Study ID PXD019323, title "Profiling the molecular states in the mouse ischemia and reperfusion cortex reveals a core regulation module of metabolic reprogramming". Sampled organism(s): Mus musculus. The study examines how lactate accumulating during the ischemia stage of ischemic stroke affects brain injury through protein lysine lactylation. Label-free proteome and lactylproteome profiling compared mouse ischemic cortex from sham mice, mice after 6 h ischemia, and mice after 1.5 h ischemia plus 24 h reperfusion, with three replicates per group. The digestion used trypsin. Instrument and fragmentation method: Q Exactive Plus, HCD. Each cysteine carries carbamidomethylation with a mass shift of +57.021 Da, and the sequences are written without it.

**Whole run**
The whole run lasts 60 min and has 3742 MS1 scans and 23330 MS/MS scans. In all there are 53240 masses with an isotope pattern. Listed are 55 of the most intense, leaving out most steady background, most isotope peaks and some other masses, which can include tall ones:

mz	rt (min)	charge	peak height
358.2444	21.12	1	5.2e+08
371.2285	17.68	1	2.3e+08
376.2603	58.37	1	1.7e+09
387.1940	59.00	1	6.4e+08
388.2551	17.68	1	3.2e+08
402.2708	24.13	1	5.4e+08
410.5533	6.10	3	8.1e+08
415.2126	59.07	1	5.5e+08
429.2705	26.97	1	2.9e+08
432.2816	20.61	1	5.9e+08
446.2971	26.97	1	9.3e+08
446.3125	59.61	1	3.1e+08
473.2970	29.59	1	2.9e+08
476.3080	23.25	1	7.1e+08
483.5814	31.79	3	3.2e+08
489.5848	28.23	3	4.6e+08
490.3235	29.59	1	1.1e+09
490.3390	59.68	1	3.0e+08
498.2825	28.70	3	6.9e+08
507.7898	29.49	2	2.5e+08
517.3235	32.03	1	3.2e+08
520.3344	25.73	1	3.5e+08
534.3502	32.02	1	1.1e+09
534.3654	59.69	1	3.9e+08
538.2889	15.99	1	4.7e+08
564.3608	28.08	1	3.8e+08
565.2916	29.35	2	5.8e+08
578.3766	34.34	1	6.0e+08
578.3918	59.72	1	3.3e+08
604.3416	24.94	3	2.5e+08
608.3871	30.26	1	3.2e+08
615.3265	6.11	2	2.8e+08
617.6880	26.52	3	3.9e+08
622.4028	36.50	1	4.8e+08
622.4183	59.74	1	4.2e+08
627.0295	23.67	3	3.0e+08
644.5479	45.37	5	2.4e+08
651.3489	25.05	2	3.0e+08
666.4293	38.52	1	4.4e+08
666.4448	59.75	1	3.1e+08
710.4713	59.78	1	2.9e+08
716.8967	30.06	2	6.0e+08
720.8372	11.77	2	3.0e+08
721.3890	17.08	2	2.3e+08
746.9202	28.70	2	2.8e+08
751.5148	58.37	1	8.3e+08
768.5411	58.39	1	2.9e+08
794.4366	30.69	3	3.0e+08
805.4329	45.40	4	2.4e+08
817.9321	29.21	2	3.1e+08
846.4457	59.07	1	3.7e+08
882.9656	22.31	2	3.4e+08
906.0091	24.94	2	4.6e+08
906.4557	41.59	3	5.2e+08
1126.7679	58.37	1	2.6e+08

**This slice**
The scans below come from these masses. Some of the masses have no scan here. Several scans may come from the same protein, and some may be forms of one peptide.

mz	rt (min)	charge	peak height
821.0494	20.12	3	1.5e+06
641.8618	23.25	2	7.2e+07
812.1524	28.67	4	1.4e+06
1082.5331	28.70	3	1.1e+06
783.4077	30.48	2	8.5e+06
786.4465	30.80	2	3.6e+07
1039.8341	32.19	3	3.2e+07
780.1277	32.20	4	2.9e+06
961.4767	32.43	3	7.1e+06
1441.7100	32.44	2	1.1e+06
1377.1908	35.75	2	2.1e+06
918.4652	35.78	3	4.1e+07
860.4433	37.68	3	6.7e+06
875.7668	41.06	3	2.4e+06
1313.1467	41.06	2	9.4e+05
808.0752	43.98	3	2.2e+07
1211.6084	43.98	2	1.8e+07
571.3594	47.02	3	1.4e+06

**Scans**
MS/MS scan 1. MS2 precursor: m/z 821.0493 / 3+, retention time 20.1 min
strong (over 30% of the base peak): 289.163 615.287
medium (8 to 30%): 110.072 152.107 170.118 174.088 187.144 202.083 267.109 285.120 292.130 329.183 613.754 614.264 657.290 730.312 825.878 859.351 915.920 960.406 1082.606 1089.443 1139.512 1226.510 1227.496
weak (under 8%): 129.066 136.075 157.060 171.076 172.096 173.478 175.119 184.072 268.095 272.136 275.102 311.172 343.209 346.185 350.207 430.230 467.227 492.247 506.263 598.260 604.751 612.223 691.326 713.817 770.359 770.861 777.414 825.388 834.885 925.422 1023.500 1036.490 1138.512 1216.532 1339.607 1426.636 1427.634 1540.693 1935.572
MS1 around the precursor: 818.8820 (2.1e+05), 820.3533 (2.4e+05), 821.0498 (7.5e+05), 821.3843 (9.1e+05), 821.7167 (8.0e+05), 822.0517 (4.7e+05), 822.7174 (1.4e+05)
Peptide call: NSTNK[+86.0368]YQLSIHETEDPNDNR
Estimated confidence: highly likely, 90%
Interpreted peaks:
mz,ion
175.119,y1
289.163,y2
615.287,y5
730.312,y6
859.351,y7
960.406,y8
1089.443,y9
1226.510,y10
613.754,y10(2+)
1339.607,y11
1426.636,y12
713.817,y12(2+)
770.359,y13(2+)
915.920,y15(2+)
202.083,b2
272.136,y2-17
598.260,y5-17
604.751,y10-18(2+)
825.388,y14-18(2+)
825.878,y14-17(2+)
184.072,b2-18
285.120,b3-18
174.088,a2
267.109,internal HE
292.130,internal YQ
329.183,internal NK[+86.0368]
430.230,internal TNK[+86.0368]
467.227,internal SIHE
492.247,internal NK[+86.0368]Y
506.263,internal K[+86.0368]YQ
110.072,imm H
136.075,imm Y
770.861,y13(2+) M+1
1427.634,y12 M+1

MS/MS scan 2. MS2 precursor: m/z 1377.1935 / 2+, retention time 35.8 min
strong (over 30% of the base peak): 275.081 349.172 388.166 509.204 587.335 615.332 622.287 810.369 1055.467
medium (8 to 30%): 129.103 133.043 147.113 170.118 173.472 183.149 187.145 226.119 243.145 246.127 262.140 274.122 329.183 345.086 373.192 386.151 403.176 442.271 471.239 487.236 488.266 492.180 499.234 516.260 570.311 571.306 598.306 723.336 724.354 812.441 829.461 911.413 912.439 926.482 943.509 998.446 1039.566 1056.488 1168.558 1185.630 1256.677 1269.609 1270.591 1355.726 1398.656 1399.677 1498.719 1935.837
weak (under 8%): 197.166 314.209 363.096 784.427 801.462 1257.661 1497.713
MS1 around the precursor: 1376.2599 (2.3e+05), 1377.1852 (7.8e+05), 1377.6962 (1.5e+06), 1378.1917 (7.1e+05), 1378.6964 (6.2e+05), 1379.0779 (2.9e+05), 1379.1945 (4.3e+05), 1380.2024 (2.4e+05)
Peptide call: KNCLVK[+86.0368]NLEAVETLGSTSTICSDK
Estimated confidence: highly likely, 90%
Interpreted peaks:
mz,ion
147.113,y1
262.140,y2
349.172,y3
509.204,y4
622.287,y5
723.336,y6
810.369,y7
911.413,y8
998.446,y9
1055.467,y10
1168.558,y11
1269.609,y12
1398.656,y13
1497.713,y14
243.145,b2
403.176,b3
516.260,b4
615.332,b5
829.461,b6
943.509,b7
1185.630,b9
1256.677,b10
1355.726,b11
129.103,y1-18
492.180,y4-17
226.119,b2-17
386.151,b3-17
499.234,b4-17
598.306,b5-17
812.441,b6-17
926.482,b7-17
1039.566,b8-17
488.266,a4
587.335,a5
801.462,a6
246.127,internal CL-28
274.122,internal CL
275.081,internal NC
314.209,internal VK[+86.0368]
329.183,internal K[+86.0368]N
345.086,internal CSD-18
363.096,internal CSD
373.192,internal CLV
388.166,internal NCL
487.236,internal NCLV
571.306,internal K[+86.0368]NLE
133.043,imm C(cam)
1498.719,y14 M+1

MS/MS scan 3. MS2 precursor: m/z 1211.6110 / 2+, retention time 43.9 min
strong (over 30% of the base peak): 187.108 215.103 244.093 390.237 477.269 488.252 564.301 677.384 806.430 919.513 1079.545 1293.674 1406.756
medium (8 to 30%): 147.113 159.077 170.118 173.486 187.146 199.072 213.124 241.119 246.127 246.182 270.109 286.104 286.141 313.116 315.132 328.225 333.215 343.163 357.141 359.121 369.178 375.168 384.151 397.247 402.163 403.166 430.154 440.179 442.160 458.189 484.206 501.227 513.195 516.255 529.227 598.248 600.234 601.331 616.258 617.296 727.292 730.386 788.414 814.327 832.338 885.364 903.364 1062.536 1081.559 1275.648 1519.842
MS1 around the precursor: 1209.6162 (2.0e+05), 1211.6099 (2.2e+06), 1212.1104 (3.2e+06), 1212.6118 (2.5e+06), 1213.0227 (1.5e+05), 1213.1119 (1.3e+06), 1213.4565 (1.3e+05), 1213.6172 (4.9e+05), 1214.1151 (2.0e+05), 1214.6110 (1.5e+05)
Peptide call: DVAGDASESALLK[+86.0368]CIELSSGSVK
Estimated confidence: highly likely, 90%
Interpreted peaks:
mz,ion
147.113,y1
246.182,y2
333.215,y3
390.237,y4
477.269,y5
564.301,y6
677.384,y7
806.430,y8
919.513,y9
1079.545,y10
1293.674,y11
1406.756,y12
1519.842,y13
215.103,b2
286.141,b3
343.163,b4
458.189,b5
529.227,b6
616.258,b7
832.338,b9
903.364,b10
788.414,y8-18
440.179,b5-18
598.248,b7-18
727.292,b8-18
814.327,b9-18
885.364,b10-18
187.108,a2
159.077,internal AS
244.093,internal AGD
315.132,internal AGDA
328.225,internal LK[+86.0368]
375.168,internal K[+86.0368]C
403.166,internal CIE
488.252,internal LK[+86.0368]C
516.255,internal CIEL
617.296,internal K[+86.0368]CIE

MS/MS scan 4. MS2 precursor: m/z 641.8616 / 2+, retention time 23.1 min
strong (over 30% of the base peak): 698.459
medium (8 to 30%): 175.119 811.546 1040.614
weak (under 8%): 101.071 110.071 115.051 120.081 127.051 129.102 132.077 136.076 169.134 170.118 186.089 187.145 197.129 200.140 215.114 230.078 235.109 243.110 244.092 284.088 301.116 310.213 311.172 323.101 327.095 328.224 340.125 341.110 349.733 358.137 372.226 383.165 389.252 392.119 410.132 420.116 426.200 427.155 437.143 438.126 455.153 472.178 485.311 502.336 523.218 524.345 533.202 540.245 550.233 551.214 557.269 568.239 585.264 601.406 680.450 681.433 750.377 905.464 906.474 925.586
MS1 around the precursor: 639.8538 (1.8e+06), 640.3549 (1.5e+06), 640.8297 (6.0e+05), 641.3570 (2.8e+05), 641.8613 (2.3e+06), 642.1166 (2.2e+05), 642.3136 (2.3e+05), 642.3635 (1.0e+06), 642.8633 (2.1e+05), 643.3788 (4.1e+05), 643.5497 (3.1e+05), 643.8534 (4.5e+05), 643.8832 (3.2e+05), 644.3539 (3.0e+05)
Peptide call: GGQDNIPVLK[+86.0368]R
Estimated confidence: highly likely, 90%
Interpreted peaks:
mz,ion
175.119,y1
389.252,y2
502.336,y3
601.406,y4
698.459,y5
349.733,y5(2+)
811.546,y6
925.586,y7
1040.614,y8
115.051,b2
243.110,b3
358.137,b4
472.178,b5
585.264,b6
372.226,y2-17
485.311,y3-17
681.433,y5-17
340.125,b4-18
341.110,b4-17
455.153,b5-17
568.239,b6-17
215.114,a3
557.269,a6
169.134,internal PV-28
186.089,internal GQ
197.129,internal PV
230.078,internal DN
244.092,internal QD
301.116,internal GQD
310.213,internal IPV
328.224,internal LK[+86.0368]
524.345,internal PVLK[+86.0368]
101.071,imm Q

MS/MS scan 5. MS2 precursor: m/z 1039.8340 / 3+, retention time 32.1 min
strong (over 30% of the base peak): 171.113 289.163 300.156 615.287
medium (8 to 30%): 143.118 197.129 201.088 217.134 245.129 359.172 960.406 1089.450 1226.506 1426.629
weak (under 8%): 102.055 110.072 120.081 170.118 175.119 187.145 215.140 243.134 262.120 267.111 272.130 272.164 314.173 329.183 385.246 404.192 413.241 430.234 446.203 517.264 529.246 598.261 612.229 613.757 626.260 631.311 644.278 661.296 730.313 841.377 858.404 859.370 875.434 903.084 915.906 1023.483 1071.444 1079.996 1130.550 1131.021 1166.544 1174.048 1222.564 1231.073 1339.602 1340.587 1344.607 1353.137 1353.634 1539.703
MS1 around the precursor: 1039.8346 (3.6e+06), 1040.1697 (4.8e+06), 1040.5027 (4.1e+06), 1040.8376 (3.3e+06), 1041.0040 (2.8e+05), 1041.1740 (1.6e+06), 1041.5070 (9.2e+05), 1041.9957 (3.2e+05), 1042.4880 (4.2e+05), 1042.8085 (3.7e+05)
Compared with scan 1, this peptide measures about 656.35 Da heavier. Shared peaks include that scan's y5, y6, y8, y9, y10, y10(2+), y11 and y12.
Peptide call: VAEIPFNSTNK[+86.0368]YQLSIHETEDPNDNR
Estimated confidence: highly likely, 85%
Other candidates: none of these - less likely, 15%
Interpreted peaks:
mz,ion
175.119,y1
289.163,y2
404.192,y3
615.287,y5
730.313,y6
960.406,y8
1089.450,y9
1226.506,y10
613.757,y10(2+)
1339.602,y11
1426.629,y12
1539.703,y13
1079.996,y17(2+)
1174.048,y19(2+)
1231.073,y20(2+)
1353.137,y22(2+)
171.113,b2
300.156,b3
413.241,b4
598.261,y5-17
1071.444,y9-18
661.296,y11-18(2+)
1222.564,y20-17(2+)
1344.607,y22-17(2+)
143.118,a2
272.164,a3
385.246,a4
201.088,internal AE
215.140,internal EI-28
217.134,internal PF-28
243.134,internal EI
245.129,internal PF
262.120,internal FN
267.111,internal HE
314.173,internal AEI
329.183,internal NK[+86.0368]
359.172,internal PFN
430.234,internal TNK[+86.0368]
446.203,internal PFNS
517.264,internal STNK[+86.0368]
102.055,imm E
110.072,imm H
120.081,imm F
1353.634,y22(2+) M+1

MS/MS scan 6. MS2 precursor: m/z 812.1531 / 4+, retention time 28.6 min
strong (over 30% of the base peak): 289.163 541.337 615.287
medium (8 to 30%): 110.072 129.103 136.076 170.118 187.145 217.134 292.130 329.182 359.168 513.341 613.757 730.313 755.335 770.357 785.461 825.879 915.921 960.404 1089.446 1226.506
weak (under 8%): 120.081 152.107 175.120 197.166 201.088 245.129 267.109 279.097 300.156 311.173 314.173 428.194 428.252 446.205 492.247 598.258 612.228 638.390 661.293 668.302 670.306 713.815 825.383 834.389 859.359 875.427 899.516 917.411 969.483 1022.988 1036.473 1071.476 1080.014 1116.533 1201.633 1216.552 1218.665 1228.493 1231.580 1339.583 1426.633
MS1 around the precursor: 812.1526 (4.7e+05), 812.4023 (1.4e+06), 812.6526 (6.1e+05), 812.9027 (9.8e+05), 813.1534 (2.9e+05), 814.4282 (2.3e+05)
Compared with scan 5, this peptide measures about 128.10 Da heavier. Shared peaks include that scan's y6, y8, y9, y10, y10(2+), y11, y12 and y17(2+). Moved by the same mass: scan 5's b3 to 428.252 (b4 here), b4 to 541.337 (b5 here).
Peptide call: KVAEIPFNSTNK[+86.0368]YQLSIHETEDPNDNR
Estimated confidence: highly likely, 90%
Interpreted peaks:
mz,ion
175.120,y1
289.163,y2
615.287,y5
730.313,y6
859.359,y7
960.404,y8
1089.446,y9
1226.506,y10
613.757,y10(2+)
1339.583,y11
670.306,y11(2+)
1426.633,y12
713.815,y12(2+)
770.357,y13(2+)
834.389,y14(2+)
915.921,y15(2+)
1022.988,y16(2+)
1080.014,y17(2+)
428.252,b4
541.337,b5
638.390,b6
785.461,b7
1201.633,b11
598.258,y5-17
661.293,y11-18(2+)
825.383,y14-18(2+)
825.879,y14-17(2+)
513.341,a5
201.088,internal AE
217.134,internal PF-28
245.129,internal PF
267.109,internal HE
292.130,internal YQ
300.156,internal VAE
314.173,internal AEI
329.182,internal NK[+86.0368]
446.205,internal PFNS
492.247,internal NK[+86.0368]Y
110.072,imm H
120.081,imm F
136.076,imm Y

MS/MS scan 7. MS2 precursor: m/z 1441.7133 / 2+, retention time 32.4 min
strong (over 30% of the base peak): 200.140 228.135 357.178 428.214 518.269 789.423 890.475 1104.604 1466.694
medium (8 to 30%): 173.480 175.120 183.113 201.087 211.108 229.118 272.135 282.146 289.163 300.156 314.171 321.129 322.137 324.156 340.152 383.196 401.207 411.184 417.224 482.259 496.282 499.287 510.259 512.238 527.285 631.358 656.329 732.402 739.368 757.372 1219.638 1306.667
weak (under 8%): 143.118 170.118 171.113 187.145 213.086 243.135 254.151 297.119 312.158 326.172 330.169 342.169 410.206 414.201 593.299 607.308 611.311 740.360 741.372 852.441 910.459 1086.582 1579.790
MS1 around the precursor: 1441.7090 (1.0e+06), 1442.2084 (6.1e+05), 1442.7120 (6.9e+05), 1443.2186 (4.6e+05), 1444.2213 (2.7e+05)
Peptide call: NLEAVETLGSTSTICSDK[+86.0368]TGTLTQNR
Estimated confidence: highly likely, 90%
Interpreted peaks:
mz,ion
175.120,y1
289.163,y2
417.224,y3
518.269,y4
631.358,y5
732.402,y6
789.423,y7
890.475,y8
1104.604,y9
1219.638,y10
1306.667,y11
1466.694,y12
1579.790,y13
228.135,b2
357.178,b3
428.214,b4
527.285,b5
656.329,b6
757.372,b7
272.135,y2-17
211.108,b2-17
340.152,b3-17
410.206,b4-18
411.184,b4-17
510.259,b5-17
739.368,b7-18
852.441,b8-18
910.459,b9-17
200.140,a2
499.287,a5
143.118,internal AV-28
171.113,internal AV
201.087,internal EA
229.118,internal VE
243.135,internal LE
282.146,internal EAV-18
300.156,internal EAV
314.171,internal LEA
330.169,internal DK[+86.0368]
401.207,internal AVET

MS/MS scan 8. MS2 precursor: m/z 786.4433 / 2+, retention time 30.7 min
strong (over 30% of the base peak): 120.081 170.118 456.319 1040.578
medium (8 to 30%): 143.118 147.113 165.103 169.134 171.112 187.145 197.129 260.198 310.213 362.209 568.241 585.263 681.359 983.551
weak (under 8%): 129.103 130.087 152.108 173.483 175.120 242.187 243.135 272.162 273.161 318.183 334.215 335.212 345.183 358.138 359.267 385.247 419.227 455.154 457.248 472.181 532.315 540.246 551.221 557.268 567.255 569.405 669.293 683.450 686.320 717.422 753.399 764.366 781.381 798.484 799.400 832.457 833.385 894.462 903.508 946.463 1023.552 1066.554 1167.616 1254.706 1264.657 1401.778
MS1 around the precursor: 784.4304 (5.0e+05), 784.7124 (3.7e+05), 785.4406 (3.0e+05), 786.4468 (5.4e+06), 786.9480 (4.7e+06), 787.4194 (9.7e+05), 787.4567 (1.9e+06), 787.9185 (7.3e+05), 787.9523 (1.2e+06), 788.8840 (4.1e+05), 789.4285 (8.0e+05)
Peptide call: AVFK[+86.0368]GGQDNIPVLK
Estimated confidence: highly likely, 90%
Interpreted peaks:
mz,ion
147.113,y1
260.198,y2
359.267,y3
456.319,y4
569.405,y5
683.450,y6
798.484,y7
983.551,y9
1040.578,y10
1254.706,y11
1401.778,y12
171.112,b2
318.183,b3
532.315,b4
129.103,y1-18
130.087,y1-17
242.187,y2-18
1023.552,y10-17
143.118,a2
169.134,internal PV-28
197.129,internal PV
272.162,internal K[+86.0368]G
310.213,internal IPV
334.215,internal FK[+86.0368]-28
358.138,internal QDN
362.209,internal FK[+86.0368]
419.227,internal FK[+86.0368]G
120.081,imm F

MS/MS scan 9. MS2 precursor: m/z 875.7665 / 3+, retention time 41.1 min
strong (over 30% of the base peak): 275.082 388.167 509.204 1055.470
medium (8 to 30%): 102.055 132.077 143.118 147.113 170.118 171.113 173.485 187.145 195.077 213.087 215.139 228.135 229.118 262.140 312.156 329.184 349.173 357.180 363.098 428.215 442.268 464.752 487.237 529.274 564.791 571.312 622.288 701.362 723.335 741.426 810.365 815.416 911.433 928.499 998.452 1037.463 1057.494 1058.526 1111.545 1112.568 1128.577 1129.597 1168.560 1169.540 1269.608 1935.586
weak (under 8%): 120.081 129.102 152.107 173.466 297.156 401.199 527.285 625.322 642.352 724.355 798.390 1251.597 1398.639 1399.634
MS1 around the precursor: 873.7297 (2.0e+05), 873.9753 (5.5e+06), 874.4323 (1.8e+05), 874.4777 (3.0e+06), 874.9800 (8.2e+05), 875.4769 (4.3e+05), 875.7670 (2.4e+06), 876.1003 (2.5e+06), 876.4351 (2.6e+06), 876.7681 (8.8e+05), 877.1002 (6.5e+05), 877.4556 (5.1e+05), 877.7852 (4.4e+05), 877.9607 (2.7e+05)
Relative to scan 2, this peptide measures about 128.09 Da lighter. Shared peaks include scan 2's y5, y6, y7, y9, y10, y11, y12 and y13. Shifted by that mass: that scan's b3 to 275.082 (b2 here), b4 to 388.167 (b3 here), b5 to 487.237 (b4 here), b6 to 701.362 (b5 here), b7 to 815.416 (b6 here).
Peptide call: NCLVK[+86.0368]NLEAVETLGSTSTICSDK
Estimated confidence: highly likely, 90%
Interpreted peaks:
mz,ion
147.113,y1
262.140,y2
349.173,y3
509.204,y4
622.288,y5
723.335,y6
810.365,y7
998.452,y9
1055.470,y10
1168.560,y11
1269.608,y12
1398.639,y13
275.082,b2
388.167,b3
487.237,b4
701.362,b5
815.416,b6
928.499,b7
464.752,b7(2+)
529.274,b8(2+)
1128.577,b9
564.791,b9(2+)
129.102,y1-18
1037.463,y10-18
1251.597,y12-18
798.390,b6-17
1111.545,b9-17
143.118,internal AV-28
171.113,internal AV
187.145,internal TL-28
215.139,internal TL
228.135,internal NL
229.118,internal VE
329.184,internal K[+86.0368]N
357.180,internal NLE
363.098,internal CSD
428.215,internal NLEA
442.268,internal K[+86.0368]NL
571.312,internal K[+86.0368]NLE
102.055,imm E
1399.634,y13 M+1

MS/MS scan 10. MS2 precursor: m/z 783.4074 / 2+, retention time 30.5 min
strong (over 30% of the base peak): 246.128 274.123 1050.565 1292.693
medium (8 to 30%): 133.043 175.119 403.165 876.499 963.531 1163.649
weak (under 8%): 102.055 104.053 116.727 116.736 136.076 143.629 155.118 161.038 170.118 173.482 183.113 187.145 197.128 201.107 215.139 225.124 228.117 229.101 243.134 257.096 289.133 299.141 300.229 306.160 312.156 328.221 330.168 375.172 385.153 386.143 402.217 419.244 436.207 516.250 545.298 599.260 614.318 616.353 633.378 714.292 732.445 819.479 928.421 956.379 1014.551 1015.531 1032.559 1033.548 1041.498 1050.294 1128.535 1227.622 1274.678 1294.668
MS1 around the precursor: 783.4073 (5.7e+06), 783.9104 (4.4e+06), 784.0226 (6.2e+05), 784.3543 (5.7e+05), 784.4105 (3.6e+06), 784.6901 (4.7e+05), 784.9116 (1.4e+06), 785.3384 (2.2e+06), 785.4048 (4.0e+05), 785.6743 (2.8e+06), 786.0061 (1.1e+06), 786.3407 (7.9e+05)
Peptide call: CIELSSGSVK[+86.0368]LMR
Estimated confidence: highly likely, 90%
Interpreted peaks:
mz,ion
175.119,y1
306.160,y2
419.244,y3
633.378,y4
732.445,y5
819.479,y6
876.499,y7
963.531,y8
1050.565,y9
1163.649,y10
1292.693,y11
274.123,b2
403.165,b3
516.250,b4
289.133,y2-17
402.217,y3-17
616.353,y4-17
1032.559,y9-18
1274.678,y11-18
385.153,b3-18
133.043,a1
246.128,a2
375.172,a3
215.139,internal IE-28
225.124,internal IE-18
243.134,internal IE
312.156,internal ELS-18
330.168,internal ELS
102.055,imm E
104.053,imm M

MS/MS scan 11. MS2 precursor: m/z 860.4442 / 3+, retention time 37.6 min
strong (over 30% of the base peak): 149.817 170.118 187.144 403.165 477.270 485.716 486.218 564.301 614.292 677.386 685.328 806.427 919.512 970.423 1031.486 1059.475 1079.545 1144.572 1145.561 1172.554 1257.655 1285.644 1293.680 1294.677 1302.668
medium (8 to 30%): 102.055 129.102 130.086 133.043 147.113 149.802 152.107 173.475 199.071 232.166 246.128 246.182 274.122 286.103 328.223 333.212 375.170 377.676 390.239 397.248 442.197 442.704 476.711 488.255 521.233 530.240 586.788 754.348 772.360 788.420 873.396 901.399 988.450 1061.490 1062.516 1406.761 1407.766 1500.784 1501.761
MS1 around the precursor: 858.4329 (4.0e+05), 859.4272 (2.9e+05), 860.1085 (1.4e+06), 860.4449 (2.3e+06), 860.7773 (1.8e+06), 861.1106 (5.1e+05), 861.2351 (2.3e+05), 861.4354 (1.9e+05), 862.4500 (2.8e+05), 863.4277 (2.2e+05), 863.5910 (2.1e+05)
Peptide call: RDVAGDASESALLK[+86.0368]CIELSSGSVK at M+1
Estimated confidence: highly likely, 90%
Interpreted peaks:
mz,ion
147.113,y1
246.182,y2
333.212,y3
390.239,y4
477.270,y5
564.301,y6
677.386,y7
806.427,y8
919.512,y9
1079.545,y10
1293.680,y11
1406.761,y12
614.292,b6
685.328,b7
772.360,b8
901.399,b9
988.450,b10
1059.475,b11
530.240,b11(2+)
1172.554,b12
586.788,b12(2+)
1285.644,b13
129.102,y1-18
130.086,y1-17
788.420,y8-18
1062.516,y10-17
754.348,b8-18
377.676,b8-18(2+)
442.197,b9-18(2+)
970.423,b10-18
485.716,b10-18(2+)
521.233,b11-18(2+)
1031.486,a11
1257.655,a13
246.128,internal CI-28
274.122,internal CI
328.223,internal LK[+86.0368]
375.170,internal K[+86.0368]C
403.165,internal CIE
488.255,internal LK[+86.0368]C
102.055,imm E
133.043,imm C(cam)
486.218,b10-18(2+) M+1
1294.677,y11 M+1
1407.766,y12 M+1

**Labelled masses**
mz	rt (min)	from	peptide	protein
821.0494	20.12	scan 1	NSTNK[+86.0368]YQLSIHETEDPNDNR	Atp1a3
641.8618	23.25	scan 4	GGQDNIPVLK[+86.0368]R	Atp1a3
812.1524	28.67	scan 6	KVAEIPFNSTNK[+86.0368]YQLSIHETEDPNDNR	Atp1a3
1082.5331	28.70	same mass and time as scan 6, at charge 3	KVAEIPFNSTNK[+86.0368]YQLSIHETEDPNDNR	Atp1a3
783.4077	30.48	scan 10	CIELSSGSVK[+86.0368]LMR	Atp1a3
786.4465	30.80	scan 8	AVFK[+86.0368]GGQDNIPVLK	Atp1a3
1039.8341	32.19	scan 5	VAEIPFNSTNK[+86.0368]YQLSIHETEDPNDNR	Atp1a3
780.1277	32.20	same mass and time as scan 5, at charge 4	VAEIPFNSTNK[+86.0368]YQLSIHETEDPNDNR	Atp1a3
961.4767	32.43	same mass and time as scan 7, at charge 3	NLEAVETLGSTSTICSDK[+86.0368]TGTLTQNR	Atp1a3 (or a close relative)
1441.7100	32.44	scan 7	NLEAVETLGSTSTICSDK[+86.0368]TGTLTQNR	Atp1a3 (or a close relative)
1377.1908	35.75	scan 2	KNCLVK[+86.0368]NLEAVETLGSTSTICSDK	Atp1a3 (or a close relative)
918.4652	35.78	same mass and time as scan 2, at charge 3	KNCLVK[+86.0368]NLEAVETLGSTSTICSDK	Atp1a3 (or a close relative)
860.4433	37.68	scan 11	RDVAGDASESALLK[+86.0368]CIELSSGSVK at M+1	Atp1a3
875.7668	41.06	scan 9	NCLVK[+86.0368]NLEAVETLGSTSTICSDK	Atp1a3 (or a close relative)
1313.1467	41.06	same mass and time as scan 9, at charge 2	NCLVK[+86.0368]NLEAVETLGSTSTICSDK	Atp1a3 (or a close relative)
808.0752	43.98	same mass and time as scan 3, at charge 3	DVAGDASESALLK[+86.0368]CIELSSGSVK	Atp1a3
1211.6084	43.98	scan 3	DVAGDASESALLK[+86.0368]CIELSSGSVK	Atp1a3
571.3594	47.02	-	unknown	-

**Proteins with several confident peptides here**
- Scans 1, 2, 3, 4, 5, 6, 7, 8, 9, 10 and 11: 11 peptides of Sodium/potassium-transporting ATPase subunit alpha-3 (Atp1a3, Q6PIC6). These scans cover residues 344-375, 421-461 and 466-492 of its 1013 residues. 3 of the peptides could also come from a close relative.